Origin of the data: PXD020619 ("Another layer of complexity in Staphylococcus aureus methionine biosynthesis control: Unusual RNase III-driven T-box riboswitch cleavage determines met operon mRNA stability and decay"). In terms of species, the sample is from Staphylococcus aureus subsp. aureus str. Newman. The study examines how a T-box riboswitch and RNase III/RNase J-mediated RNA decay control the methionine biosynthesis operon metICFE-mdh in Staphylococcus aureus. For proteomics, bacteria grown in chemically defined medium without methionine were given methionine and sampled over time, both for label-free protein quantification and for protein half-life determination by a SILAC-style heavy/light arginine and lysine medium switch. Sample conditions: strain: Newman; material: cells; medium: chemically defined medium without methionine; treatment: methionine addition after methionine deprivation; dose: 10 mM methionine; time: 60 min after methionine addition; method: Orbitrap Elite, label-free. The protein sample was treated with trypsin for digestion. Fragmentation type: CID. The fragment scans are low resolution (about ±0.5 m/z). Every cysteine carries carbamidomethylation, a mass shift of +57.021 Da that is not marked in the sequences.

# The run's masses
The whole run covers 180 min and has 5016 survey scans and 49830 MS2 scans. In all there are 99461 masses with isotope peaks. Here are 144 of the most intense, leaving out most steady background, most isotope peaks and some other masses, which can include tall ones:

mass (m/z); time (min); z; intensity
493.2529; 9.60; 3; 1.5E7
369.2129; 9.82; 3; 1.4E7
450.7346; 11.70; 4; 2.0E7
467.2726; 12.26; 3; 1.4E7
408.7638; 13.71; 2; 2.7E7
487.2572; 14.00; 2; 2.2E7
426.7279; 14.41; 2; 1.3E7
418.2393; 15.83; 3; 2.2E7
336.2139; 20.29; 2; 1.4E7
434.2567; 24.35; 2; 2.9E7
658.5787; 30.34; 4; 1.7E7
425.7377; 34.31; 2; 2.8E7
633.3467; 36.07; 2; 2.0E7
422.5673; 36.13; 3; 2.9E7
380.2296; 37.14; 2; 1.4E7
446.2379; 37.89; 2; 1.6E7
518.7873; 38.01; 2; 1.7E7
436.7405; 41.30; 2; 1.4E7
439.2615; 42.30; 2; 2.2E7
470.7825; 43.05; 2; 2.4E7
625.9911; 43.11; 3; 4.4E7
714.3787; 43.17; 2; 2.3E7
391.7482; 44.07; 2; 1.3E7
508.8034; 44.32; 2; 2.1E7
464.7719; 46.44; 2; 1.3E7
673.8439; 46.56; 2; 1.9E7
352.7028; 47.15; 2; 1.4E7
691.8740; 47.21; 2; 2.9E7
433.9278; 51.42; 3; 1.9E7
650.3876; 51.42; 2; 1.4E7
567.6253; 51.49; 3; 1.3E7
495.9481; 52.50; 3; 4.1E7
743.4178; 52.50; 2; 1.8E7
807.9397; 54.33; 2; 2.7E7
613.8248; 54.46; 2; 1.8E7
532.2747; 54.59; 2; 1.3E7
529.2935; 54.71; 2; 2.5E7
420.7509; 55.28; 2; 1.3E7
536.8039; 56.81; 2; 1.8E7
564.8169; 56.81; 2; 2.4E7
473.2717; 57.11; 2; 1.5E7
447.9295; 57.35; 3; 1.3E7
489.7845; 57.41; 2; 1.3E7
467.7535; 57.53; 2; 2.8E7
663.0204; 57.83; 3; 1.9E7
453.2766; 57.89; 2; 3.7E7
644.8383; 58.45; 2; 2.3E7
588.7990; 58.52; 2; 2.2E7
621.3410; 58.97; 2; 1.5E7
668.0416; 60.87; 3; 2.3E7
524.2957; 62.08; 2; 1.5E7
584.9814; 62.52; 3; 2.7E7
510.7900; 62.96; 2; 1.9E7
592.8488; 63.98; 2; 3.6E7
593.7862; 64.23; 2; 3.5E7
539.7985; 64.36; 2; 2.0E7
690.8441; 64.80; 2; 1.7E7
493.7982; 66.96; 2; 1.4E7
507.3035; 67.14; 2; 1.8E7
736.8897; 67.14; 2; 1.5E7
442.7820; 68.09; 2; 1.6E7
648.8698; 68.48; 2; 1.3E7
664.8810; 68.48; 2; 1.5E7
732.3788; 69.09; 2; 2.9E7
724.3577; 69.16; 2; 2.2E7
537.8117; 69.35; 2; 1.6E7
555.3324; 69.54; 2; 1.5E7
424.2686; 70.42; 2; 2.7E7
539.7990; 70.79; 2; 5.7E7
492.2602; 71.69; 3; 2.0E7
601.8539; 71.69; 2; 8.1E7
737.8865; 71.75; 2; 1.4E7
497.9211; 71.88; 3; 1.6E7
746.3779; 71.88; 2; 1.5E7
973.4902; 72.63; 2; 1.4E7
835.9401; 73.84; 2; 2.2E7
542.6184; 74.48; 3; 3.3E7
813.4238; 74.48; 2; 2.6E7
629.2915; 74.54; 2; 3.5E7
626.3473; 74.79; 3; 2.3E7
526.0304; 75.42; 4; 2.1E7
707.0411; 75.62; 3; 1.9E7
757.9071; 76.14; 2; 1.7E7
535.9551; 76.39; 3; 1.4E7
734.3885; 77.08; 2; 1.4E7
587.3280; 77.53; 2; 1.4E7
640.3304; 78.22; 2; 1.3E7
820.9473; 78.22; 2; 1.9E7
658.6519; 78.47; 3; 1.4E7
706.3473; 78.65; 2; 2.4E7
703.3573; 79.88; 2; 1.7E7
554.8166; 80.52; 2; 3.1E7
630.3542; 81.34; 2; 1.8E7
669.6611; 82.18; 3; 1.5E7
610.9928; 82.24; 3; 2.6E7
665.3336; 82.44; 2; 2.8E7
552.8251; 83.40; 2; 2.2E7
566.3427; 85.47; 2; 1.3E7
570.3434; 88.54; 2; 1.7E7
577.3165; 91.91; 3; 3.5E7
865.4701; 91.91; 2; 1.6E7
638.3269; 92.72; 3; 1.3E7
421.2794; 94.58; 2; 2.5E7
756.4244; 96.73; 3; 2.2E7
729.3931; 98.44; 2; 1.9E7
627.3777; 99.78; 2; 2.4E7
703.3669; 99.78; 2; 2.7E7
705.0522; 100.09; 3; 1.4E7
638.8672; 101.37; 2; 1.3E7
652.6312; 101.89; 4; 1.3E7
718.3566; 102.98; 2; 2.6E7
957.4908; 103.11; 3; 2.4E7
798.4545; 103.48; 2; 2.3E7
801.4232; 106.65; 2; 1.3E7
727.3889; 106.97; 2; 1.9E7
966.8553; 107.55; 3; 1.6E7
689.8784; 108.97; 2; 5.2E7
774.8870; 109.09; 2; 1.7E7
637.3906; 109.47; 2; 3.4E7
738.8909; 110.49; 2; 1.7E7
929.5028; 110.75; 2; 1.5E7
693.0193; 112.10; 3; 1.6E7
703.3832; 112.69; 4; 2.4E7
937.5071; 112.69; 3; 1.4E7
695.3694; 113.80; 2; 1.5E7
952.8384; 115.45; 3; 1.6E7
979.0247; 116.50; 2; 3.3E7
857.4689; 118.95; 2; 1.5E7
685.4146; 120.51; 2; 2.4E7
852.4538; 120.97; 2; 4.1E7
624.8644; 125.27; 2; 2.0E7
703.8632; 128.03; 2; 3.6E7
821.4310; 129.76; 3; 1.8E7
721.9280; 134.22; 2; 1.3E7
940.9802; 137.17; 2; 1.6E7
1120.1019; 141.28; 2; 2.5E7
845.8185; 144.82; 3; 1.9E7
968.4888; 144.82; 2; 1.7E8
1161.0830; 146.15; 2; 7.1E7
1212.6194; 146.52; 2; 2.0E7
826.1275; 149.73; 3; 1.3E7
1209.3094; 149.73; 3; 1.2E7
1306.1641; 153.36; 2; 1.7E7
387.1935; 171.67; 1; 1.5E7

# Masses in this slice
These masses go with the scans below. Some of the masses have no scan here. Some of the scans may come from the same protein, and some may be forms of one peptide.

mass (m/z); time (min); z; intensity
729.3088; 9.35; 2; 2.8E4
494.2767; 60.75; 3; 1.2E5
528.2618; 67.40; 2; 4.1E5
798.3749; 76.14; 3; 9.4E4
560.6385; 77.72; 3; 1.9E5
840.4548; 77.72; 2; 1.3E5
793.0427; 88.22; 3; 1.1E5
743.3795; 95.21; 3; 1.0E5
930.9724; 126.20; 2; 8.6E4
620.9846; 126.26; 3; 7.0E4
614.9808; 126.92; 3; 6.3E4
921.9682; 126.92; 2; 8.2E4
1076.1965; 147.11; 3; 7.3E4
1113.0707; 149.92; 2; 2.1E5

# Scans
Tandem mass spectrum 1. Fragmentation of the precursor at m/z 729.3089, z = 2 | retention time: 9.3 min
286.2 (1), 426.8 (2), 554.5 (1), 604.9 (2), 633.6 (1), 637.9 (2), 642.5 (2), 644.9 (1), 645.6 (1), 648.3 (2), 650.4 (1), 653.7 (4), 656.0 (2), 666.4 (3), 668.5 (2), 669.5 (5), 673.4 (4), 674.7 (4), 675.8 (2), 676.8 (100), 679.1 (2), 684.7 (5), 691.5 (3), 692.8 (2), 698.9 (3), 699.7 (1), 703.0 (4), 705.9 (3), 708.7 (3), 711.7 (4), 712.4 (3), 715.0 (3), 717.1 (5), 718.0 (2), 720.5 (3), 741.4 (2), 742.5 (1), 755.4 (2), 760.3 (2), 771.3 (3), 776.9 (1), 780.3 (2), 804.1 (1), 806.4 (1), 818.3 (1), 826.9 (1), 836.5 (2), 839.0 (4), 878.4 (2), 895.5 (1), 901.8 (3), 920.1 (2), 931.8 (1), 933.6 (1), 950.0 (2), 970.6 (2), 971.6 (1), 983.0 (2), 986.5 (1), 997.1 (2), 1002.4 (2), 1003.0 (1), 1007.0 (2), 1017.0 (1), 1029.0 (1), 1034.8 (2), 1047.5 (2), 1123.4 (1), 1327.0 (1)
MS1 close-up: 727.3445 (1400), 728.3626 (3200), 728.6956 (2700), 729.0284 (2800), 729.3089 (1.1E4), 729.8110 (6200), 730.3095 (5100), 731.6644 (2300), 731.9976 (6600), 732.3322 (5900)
Candidate: no reliable match

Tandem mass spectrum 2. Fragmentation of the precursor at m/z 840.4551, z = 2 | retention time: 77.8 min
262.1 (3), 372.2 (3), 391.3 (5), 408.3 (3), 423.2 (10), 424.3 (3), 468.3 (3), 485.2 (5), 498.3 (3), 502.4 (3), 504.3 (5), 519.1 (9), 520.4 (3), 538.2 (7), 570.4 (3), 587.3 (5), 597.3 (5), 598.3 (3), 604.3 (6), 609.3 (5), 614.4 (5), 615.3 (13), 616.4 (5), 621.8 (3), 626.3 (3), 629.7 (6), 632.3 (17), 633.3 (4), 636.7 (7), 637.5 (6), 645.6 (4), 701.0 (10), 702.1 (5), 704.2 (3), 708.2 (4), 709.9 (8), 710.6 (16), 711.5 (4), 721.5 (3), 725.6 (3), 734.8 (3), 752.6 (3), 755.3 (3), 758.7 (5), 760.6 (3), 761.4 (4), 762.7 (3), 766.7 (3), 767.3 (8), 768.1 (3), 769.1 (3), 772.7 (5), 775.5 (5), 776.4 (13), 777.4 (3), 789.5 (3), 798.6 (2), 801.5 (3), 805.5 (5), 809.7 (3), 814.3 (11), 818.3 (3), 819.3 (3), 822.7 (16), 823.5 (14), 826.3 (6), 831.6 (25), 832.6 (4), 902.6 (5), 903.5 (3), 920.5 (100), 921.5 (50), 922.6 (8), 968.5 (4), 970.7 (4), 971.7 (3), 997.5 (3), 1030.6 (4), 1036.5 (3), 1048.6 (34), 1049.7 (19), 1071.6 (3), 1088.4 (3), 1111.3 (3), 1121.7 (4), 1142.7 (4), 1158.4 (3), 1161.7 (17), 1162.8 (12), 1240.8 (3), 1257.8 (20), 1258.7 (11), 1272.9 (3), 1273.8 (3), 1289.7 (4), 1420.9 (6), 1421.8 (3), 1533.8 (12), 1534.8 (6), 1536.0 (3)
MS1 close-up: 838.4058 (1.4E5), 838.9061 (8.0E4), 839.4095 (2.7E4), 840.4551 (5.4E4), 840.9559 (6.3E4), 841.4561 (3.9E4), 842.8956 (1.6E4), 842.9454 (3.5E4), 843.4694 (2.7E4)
Candidate: FNEQLKPLTADYLK [0.99]
Labelled peaks: {"y3": 423.2, "y4": 538.2, "y5": 609.3, "y8": 920.5, "y9": 1048.6, "y10": 1161.7, "y11": 1289.7, "y12^2": 709.9, "b2": 262.1, "b3": 391.3, "b4": 519.1, "b5": 632.3, "b9": 1071.6, "b10": 1142.7, "b11": 1257.8, "b13": 1533.8, "y7-18": 805.5, "y8-18": 902.6, "y9-18": 1030.6, "y12-18^2": 701.0, "b5-17": 615.3, "a5": 604.3, "b13^2 or y13^2": 767.3, "prec-18^2": 831.6, "y3 M+1": 424.3, "b5-17 M+1": 616.4, "b5 M+1": 633.3, "y8 M+1": 921.5, "y9 M+1": 1049.7, "y10 M+1": 1162.8, "b11 M+1": 1258.7, "b13 M+1": 1534.8}

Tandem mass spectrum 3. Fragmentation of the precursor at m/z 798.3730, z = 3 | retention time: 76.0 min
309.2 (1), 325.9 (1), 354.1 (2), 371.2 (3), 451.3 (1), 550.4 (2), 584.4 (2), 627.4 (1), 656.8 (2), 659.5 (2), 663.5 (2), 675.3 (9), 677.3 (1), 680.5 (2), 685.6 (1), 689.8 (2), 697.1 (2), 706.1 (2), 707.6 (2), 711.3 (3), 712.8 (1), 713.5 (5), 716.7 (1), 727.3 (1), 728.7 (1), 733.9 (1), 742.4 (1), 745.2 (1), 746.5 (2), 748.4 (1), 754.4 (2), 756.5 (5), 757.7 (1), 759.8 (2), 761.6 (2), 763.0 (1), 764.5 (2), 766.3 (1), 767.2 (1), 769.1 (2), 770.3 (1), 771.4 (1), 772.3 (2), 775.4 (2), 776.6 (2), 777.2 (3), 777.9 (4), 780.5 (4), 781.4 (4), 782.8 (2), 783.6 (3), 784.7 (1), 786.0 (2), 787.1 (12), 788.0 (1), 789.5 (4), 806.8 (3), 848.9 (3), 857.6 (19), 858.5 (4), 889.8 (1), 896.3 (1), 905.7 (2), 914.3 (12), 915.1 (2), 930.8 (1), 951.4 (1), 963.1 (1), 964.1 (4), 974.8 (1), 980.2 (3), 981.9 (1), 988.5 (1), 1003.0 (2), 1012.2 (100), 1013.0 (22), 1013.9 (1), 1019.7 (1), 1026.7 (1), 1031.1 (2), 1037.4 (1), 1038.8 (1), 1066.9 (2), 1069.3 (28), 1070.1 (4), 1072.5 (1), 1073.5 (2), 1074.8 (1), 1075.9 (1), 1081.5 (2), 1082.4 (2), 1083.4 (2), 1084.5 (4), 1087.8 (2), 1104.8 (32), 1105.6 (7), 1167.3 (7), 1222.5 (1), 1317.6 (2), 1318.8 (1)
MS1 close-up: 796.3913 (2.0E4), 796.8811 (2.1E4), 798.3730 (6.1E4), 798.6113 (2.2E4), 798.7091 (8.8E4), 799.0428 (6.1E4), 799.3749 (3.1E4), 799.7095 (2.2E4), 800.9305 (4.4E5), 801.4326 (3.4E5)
Candidate: ANANPVITTGHPDFSEDM(ox)LYGK [0.99]
Labelled peaks: {"y11": 1317.6, "y13^2": 756.5, "y14^2": 806.8, "y15^2": 857.6, "y16^2": 914.3, "y18^2": 1012.2, "y18^3": 675.3, "y19^2": 1069.3, "y20^2": 1104.8, "b4": 371.2, "b8": 781.4, "b4-17": 354.1, "b7-17": 663.5, "y11 M+1": 1318.8}

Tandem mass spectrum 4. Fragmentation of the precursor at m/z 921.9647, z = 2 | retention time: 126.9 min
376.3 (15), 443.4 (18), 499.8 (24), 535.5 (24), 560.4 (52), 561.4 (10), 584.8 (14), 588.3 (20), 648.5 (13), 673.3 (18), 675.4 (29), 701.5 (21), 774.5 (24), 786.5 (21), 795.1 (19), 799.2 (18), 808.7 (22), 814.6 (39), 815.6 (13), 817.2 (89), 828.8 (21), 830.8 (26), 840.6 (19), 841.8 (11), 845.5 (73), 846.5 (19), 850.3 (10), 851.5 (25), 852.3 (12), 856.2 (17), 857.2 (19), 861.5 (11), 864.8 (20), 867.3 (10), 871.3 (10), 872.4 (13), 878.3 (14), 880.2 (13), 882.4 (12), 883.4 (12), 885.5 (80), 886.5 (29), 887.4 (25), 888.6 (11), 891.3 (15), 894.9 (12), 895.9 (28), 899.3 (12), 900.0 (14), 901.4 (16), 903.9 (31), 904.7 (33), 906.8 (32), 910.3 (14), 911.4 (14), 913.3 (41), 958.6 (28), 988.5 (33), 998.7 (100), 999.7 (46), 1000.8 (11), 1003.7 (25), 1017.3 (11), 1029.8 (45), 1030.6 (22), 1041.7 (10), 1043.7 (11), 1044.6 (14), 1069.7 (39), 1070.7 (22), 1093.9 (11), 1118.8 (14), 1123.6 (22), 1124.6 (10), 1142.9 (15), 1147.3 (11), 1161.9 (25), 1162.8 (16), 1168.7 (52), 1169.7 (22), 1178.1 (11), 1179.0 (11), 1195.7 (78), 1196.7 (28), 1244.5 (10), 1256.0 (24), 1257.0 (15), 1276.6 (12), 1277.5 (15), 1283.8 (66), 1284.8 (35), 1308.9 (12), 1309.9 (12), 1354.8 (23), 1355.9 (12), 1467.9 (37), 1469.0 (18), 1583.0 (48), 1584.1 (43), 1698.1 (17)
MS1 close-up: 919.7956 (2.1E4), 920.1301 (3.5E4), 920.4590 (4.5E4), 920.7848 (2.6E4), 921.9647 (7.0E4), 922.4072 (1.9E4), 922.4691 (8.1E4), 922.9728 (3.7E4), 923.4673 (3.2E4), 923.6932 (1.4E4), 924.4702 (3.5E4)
Candidate: M(ox)NS(-h2o)QELLAIAVDAIDNK [0.45]; else M(ox)NSQE(-h2o)LLAIAVDAIDNK [0.45]
Labelled peaks, assuming the first: {"y3": 376.3, "y5": 560.4, "y6": 675.4, "y7": 774.5, "y8": 845.5, "y9": 958.6, "y10": 1029.8, "y11": 1142.9, "y12": 1256.0, "b5": 588.3, "b6": 701.5, "b7": 814.6, "b8": 885.5, "b9": 998.7, "b10": 1069.7, "b11": 1168.7, "b12": 1283.8, "b13": 1354.8, "b14": 1467.9, "b15": 1583.0, "a7": 786.5, "prec-18^2": 913.3, "y5 M+1": 561.4, "b7 M+1": 815.6, "y8 M+1": 846.5, "b8 M+1": 886.5, "b9 M+1": 999.7, "y10 M+1": 1030.6, "b10 M+1": 1070.7, "b11 M+1": 1169.7, "y12 M+1": 1257.0, "b12 M+1": 1284.8, "b13 M+1": 1355.9, "b14 M+1": 1469.0, "b15 M+1": 1584.1}

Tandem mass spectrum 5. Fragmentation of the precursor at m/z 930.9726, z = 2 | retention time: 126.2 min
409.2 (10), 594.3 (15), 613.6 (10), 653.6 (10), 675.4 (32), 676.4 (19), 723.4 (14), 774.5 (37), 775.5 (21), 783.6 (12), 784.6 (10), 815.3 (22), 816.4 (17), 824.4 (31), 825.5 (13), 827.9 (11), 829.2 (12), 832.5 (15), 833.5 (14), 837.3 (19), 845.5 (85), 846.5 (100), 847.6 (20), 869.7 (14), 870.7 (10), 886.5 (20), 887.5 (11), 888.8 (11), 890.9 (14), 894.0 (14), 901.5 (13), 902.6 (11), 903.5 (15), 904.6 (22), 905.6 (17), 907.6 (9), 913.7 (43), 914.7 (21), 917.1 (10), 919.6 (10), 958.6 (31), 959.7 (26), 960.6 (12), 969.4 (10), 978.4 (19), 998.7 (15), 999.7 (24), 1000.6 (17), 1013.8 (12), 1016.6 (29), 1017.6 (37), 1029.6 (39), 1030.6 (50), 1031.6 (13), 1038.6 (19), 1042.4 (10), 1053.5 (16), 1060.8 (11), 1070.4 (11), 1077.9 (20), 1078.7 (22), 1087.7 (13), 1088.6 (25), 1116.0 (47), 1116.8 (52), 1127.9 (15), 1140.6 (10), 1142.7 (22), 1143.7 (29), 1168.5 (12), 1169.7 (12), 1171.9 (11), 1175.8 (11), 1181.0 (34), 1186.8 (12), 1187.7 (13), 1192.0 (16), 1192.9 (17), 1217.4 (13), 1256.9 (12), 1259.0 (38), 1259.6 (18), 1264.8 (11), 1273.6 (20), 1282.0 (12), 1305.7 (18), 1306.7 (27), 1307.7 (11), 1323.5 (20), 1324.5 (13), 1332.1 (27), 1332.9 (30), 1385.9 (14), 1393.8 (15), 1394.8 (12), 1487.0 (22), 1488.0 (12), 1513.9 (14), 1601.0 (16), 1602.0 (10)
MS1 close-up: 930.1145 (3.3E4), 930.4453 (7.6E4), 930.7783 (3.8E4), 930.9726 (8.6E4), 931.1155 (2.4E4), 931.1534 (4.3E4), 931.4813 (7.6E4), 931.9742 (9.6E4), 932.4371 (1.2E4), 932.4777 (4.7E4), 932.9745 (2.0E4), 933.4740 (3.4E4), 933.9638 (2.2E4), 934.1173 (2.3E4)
Candidate: M(ox)NSQELLAIAVDAIDNK [0.90]
Labelled peaks: {"y6": 675.4, "y7": 774.5, "y8": 845.5, "y9": 958.6, "y10": 1029.6, "y11": 1142.7, "b7": 832.5, "b8": 903.5, "b9": 1016.6, "b11": 1186.8, "b8-17": 886.5, "y6 M+1": 676.4, "y7 M+1": 775.5, "b8-17 M+1": 887.5}

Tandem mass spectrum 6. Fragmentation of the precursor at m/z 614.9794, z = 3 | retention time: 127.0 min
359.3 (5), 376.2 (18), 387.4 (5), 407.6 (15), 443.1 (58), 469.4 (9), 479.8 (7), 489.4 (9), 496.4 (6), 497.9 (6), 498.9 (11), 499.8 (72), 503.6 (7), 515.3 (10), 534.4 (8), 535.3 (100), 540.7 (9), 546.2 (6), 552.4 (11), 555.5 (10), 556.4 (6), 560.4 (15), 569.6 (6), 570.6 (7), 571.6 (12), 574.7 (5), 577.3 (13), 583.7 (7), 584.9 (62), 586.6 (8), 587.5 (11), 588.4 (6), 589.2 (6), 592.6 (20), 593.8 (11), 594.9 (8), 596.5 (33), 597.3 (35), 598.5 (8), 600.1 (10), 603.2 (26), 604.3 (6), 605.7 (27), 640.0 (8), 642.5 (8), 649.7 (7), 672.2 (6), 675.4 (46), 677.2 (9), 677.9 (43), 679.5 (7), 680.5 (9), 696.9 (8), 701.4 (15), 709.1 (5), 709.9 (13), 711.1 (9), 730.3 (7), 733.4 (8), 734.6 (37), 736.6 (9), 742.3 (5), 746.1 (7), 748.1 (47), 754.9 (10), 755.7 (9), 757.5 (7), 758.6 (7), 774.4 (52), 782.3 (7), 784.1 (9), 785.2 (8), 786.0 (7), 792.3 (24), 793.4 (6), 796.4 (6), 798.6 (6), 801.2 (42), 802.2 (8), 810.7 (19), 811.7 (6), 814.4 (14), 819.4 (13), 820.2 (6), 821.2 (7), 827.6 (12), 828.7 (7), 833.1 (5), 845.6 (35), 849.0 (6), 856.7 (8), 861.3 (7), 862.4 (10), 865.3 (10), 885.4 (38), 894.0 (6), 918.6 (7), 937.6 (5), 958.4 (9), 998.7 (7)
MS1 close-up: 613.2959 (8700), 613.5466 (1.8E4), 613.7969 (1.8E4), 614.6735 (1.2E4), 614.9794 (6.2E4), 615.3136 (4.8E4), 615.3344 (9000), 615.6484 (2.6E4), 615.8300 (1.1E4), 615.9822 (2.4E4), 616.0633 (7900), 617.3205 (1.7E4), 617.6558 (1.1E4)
Relative to scan 5, this peptide measures about 18.01 Da lighter. Recurring here: that scan's y6, y7 and y8. Moved by the same mass: scan 5's b7 to 814.4, b8 to 885.4.
Candidate: M(ox)NSQE(-h2o)LLAIAVDAIDNK [0.55]; else M(ox)NS(-h2o)QELLAIAVDAIDNK [0.30]
Labelled peaks, assuming the first: {"y3": 376.2, "y4": 489.4, "y5": 560.4, "y6": 675.4, "y7": 774.4, "y8": 845.6, "y9^2": 479.8, "y10^2": 515.3, "y14^2": 748.1, "b6": 701.4, "b7": 814.4, "b8": 885.4, "b8^2": 443.1, "b9^2": 499.8, "b10^2": 535.3, "b11^2": 584.9, "b13^2": 677.9, "b14^2": 734.6, "b7-18": 796.4}

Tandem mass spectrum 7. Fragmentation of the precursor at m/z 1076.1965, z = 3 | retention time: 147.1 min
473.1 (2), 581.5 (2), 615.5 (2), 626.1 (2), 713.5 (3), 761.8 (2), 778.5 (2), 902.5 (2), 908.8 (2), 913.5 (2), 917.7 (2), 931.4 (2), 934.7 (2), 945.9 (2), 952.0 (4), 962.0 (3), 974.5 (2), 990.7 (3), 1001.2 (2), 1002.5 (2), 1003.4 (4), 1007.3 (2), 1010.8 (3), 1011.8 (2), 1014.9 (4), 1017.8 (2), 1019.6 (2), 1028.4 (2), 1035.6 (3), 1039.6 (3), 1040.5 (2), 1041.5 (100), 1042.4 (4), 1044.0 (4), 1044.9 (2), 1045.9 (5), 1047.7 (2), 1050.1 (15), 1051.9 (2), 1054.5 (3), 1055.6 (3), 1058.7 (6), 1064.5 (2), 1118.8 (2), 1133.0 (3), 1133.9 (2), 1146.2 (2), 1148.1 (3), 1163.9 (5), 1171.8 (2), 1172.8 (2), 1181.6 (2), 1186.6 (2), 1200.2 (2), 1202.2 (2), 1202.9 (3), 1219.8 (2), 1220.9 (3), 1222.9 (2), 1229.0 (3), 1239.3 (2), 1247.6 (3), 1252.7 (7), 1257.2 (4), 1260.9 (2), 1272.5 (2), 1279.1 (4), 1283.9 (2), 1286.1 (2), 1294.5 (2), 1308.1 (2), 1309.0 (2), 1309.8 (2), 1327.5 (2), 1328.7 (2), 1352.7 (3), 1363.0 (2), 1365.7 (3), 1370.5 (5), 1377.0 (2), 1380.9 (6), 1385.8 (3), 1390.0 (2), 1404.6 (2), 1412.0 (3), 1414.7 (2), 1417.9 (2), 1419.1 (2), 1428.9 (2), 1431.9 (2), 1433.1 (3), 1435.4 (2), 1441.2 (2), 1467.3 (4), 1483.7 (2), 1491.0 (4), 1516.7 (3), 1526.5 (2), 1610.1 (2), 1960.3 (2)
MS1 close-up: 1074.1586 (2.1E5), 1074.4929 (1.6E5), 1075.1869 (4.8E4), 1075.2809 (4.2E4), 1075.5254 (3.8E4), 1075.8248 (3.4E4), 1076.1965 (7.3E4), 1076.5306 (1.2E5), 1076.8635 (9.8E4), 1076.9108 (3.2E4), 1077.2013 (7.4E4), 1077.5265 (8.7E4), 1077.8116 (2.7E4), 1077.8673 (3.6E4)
Candidate: no reliable match

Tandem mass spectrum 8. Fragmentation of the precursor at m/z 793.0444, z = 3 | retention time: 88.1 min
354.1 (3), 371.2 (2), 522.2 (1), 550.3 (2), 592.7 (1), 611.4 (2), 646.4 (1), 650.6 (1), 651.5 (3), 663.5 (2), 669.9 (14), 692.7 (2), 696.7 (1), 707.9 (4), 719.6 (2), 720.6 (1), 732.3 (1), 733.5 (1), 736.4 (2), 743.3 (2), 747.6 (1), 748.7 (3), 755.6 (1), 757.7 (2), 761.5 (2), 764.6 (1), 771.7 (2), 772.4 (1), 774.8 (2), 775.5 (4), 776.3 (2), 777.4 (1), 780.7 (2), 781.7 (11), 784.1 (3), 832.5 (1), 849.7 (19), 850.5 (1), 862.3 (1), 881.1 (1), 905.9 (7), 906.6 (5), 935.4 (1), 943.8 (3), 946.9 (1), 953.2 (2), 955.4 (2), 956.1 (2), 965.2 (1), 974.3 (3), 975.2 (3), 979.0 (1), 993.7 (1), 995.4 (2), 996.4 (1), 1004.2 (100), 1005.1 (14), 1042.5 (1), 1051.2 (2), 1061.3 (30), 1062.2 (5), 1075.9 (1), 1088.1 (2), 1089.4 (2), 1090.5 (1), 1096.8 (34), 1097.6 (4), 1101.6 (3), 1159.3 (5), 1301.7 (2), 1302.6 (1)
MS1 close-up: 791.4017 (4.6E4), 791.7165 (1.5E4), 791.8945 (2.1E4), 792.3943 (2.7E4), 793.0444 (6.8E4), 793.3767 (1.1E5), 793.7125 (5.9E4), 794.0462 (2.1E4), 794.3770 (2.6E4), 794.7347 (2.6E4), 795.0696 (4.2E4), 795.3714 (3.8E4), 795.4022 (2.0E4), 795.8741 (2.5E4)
Compared with scan 3, the neutral mass is about 15.99 Da lighter. Shared peaks include scan 3's b4 and b8. Moved by the same mass, divided by the ion's charge: scan 3's y13^2 to 748.7, y15^2 to 849.7, y16^2 to 905.9, y18^2 to 1004.2, y18^3 to 669.9.
Candidate: ANANPVITTGHPDFSEDMLYGK [0.99]
Labelled peaks: {"y11^2": 651.5, "y13^2": 748.7, "y15^2": 849.7, "y16^2": 905.9, "y17^2": 955.4, "y18^2": 1004.2, "y18^3": 669.9, "y19^2": 1061.3, "y19^3": 707.9, "y20^2": 1096.8, "b4": 371.2, "b8": 781.7, "b4-17": 354.1}

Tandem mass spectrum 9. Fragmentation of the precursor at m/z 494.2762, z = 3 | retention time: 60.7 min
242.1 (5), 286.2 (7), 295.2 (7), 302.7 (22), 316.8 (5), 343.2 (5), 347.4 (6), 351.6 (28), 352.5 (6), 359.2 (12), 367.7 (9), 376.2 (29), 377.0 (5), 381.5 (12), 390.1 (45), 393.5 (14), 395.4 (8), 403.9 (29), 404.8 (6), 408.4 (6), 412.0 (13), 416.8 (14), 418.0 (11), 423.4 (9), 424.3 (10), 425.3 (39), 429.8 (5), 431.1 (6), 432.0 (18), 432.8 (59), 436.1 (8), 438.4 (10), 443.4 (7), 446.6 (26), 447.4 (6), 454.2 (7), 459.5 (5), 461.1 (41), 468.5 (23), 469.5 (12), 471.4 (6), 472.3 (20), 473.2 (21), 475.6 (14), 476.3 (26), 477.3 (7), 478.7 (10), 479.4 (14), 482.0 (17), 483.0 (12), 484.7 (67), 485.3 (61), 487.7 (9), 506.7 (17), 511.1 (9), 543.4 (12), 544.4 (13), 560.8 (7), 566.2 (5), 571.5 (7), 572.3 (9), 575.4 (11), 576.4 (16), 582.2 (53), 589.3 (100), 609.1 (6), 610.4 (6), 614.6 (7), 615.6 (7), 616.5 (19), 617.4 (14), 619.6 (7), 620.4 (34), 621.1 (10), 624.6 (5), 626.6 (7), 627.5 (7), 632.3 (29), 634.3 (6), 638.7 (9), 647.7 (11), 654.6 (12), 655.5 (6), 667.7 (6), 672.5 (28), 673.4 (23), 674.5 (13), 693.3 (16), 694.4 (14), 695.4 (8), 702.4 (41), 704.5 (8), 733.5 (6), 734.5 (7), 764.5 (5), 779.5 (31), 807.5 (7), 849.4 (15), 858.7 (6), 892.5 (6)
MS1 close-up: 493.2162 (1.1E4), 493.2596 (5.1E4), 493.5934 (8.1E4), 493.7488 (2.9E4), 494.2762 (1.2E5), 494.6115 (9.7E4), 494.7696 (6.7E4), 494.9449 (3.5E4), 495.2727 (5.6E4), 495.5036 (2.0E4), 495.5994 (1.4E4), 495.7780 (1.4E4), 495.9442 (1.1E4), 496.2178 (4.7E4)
Candidate: LKNLYFLQENAK [0.99]
Labelled peaks: {"y4": 461.1, "y5": 589.3, "y6": 702.4, "y6^2": 351.6, "y7": 849.4, "y7^2": 425.3, "y8^2": 506.7, "y10^2": 620.4, "b2": 242.1, "b6": 779.5, "b6^2": 390.1, "b7": 892.5, "b8^2": 511.1, "b9^2": 575.4, "b5 or b10^2": 632.3}

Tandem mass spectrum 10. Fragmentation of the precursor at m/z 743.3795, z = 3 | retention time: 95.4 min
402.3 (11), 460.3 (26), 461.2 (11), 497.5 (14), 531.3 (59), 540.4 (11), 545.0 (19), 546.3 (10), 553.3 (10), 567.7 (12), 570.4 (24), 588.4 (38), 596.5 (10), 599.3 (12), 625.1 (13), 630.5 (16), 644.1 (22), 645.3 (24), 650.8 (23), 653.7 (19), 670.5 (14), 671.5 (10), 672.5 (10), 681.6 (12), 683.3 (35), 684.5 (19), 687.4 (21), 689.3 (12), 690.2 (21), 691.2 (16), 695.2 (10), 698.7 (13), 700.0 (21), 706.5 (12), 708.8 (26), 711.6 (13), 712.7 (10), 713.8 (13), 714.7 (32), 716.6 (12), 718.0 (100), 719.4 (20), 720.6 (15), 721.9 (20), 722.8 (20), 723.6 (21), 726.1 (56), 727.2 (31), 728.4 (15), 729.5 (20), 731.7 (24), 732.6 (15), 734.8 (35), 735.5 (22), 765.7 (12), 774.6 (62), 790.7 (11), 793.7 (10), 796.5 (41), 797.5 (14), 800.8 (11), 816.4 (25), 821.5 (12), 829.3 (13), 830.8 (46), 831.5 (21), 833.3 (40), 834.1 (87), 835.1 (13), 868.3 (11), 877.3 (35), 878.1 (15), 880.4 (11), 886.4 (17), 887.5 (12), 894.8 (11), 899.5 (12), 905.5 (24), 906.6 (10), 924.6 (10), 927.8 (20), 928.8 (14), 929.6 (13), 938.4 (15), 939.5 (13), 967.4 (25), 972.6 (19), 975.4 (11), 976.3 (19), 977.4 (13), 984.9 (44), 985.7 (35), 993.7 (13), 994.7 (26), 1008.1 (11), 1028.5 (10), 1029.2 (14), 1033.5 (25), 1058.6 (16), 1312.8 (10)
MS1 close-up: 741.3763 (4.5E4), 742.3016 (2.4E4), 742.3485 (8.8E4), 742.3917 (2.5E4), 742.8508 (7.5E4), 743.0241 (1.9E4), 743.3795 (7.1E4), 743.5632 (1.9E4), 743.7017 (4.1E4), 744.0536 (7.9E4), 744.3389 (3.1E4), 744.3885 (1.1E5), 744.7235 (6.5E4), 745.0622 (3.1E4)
Candidate: not identified

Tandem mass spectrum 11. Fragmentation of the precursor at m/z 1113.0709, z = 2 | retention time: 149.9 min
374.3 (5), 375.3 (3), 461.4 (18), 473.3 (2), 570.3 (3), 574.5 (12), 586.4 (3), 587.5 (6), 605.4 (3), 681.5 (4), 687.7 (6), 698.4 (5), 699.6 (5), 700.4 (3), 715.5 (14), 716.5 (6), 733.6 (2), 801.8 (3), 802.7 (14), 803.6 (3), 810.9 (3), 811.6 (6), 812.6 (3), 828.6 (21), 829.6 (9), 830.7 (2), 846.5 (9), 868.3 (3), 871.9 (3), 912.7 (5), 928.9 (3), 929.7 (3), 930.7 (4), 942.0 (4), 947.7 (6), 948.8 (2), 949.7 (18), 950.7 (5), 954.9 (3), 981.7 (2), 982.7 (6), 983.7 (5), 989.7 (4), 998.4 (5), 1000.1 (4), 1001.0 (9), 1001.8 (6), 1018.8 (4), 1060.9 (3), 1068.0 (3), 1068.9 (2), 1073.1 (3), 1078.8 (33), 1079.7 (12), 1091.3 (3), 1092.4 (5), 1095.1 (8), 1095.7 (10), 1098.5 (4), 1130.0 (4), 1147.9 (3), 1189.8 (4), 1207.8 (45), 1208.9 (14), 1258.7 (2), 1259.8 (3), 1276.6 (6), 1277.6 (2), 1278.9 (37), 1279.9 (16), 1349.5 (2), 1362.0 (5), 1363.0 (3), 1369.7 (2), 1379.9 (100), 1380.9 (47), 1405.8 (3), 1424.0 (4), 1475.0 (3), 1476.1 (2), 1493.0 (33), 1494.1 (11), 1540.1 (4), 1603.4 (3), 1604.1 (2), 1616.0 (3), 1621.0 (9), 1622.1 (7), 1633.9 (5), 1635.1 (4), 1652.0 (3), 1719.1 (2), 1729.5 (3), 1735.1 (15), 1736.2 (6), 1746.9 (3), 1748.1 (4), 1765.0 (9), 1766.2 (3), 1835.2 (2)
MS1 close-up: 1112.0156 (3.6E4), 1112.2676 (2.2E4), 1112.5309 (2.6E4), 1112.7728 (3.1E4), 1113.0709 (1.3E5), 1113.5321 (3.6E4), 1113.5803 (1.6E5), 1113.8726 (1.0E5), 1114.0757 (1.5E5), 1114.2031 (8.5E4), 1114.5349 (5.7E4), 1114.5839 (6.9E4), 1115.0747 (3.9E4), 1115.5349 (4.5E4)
Candidate: ETLFNQITAEEFDLISGLGK [0.99]
Labelled peaks: {"y4": 374.3, "y5": 461.4, "y6": 574.5, "y7": 687.7, "y8": 802.7, "y9": 949.7, "y10": 1078.8, "y11": 1207.8, "y12": 1278.9, "y13": 1379.9, "y14": 1493.0, "y15": 1621.0, "y16": 1735.1, "y16^2": 868.3, "b5": 605.4, "b6": 733.6, "b7": 846.5, "b8": 947.7, "b9": 1018.8, "b12": 1424.0, "b14": 1652.0, "b15": 1765.0, "y11-18": 1189.8, "y14-18": 1475.0, "b4-18": 473.3, "b5-18": 587.5, "b6-18": 715.5, "b7-18": 828.6, "b8-18": 929.7, "b8-17": 930.7, "b11-18": 1258.7, "b11-17": 1259.8, "b12-18": 1405.8, "b14-18": 1633.9, "b15-18": 1746.9, "y8 M+1": 803.6, "b8 M+1": 948.8, "y9 M+1": 950.7, "y10 M+1": 1079.7, "y11 M+1": 1208.9, "y12 M+1": 1279.9, "y13 M+1": 1380.9, "y14-18 M+1": 1476.1, "y14 M+1": 1494.1, "y15 M+1": 1622.1, "y16 M+1": 1736.2, "b15 M+1": 1766.2}

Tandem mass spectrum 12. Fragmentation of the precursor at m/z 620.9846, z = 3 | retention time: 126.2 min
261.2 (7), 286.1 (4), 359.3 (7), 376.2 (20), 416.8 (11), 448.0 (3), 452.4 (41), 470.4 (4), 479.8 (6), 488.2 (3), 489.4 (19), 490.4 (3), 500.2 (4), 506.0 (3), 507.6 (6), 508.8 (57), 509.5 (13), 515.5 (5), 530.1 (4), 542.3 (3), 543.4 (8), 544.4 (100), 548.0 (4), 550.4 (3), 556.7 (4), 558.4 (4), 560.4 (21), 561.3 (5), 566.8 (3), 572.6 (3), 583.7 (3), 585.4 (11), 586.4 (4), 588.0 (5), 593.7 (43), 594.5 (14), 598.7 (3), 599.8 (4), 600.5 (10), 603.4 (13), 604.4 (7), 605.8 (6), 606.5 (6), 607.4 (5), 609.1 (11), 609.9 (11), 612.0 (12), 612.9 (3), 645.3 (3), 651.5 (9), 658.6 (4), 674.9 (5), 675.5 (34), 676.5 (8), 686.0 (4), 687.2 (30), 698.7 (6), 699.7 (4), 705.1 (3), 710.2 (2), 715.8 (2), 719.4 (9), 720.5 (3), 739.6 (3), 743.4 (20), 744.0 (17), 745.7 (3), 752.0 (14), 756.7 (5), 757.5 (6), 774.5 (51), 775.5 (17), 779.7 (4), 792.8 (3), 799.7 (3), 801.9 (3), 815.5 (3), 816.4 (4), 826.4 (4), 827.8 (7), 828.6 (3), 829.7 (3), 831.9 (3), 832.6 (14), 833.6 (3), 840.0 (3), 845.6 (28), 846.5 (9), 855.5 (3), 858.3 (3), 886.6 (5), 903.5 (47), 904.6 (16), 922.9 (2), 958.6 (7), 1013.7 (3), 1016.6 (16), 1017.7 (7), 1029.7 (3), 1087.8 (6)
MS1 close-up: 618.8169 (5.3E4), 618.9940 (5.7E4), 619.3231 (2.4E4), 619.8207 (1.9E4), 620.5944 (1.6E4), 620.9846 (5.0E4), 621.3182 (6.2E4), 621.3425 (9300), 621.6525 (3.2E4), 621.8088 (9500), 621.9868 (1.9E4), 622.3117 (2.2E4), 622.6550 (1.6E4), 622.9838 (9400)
The same neutral mass as scan 5, at another charge and at about the same time. The peaks in common include that scan's b8, b9, y6, y7, y8, y9 and y10.
Candidate: M(ox)NSQELLAIAVDAIDNK [0.99]
Labelled peaks: {"y2": 261.2, "y3": 376.2, "y4": 489.4, "y5": 560.4, "y6": 675.5, "y7": 774.5, "y8": 845.6, "y9": 958.6, "y9^2": 479.8, "y10": 1029.7, "b6": 719.4, "b7^2": 416.8, "b8": 903.5, "b8^2": 452.4, "b9": 1016.6, "b9^2": 508.8, "b10^2": 544.4, "b11^2": 593.7, "b12^2": 651.5, "b13^2": 687.2, "b14^2": 743.4, "y5-17": 543.4, "b7-17": 815.5, "y4 M+1": 490.4, "y5 M+1": 561.3, "y6 M+1": 676.5, "b6 M+1": 720.5, "y7 M+1": 775.5, "y8 M+1": 846.5, "b8 M+1": 904.6, "b9 M+1": 1017.7}

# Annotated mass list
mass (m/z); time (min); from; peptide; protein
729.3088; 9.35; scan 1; unassigned; -
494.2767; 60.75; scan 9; LKNLYFLQENAK; Uncharacterized protein (A0A0H3K9S4)
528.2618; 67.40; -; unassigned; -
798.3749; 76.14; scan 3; ANANPVITTGHPDFSEDM(ox)LYGK; Uncharacterized protein (A0A0H3K9S4)
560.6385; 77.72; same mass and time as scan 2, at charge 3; FNEQLKPLTADYLK; Uncharacterized protein (A0A0H3K9S4)
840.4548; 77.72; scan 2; FNEQLKPLTADYLK; Uncharacterized protein (A0A0H3K9S4)
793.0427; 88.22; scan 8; ANANPVITTGHPDFSEDMLYGK; Uncharacterized protein (A0A0H3K9S4)
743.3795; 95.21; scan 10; unassigned; -
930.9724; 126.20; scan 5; M(ox)NSQELLAIAVDAIDNK; rsfS
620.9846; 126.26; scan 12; M(ox)NSQELLAIAVDAIDNK; rsfS
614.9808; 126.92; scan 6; M(ox)NSQE(-h2o)LLAIAVDAIDNK (site uncertain); rsfS
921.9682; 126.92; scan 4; M(ox)NS(-h2o)QELLAIAVDAIDNK (site uncertain); rsfS
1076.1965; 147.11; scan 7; unassigned; -
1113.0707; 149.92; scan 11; ETLFNQITAEEFDLISGLGK; Uncharacterized protein (A0A0H3K9S4)

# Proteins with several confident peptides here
- Scans 2, 3, 8, 9 and 11: 4 peptides of Uncharacterized protein (NWMN_2045, A0A0H3K9S4). These scans cover residues 88-101, 115-134, 242-253 and 322-343 of its 457 residues.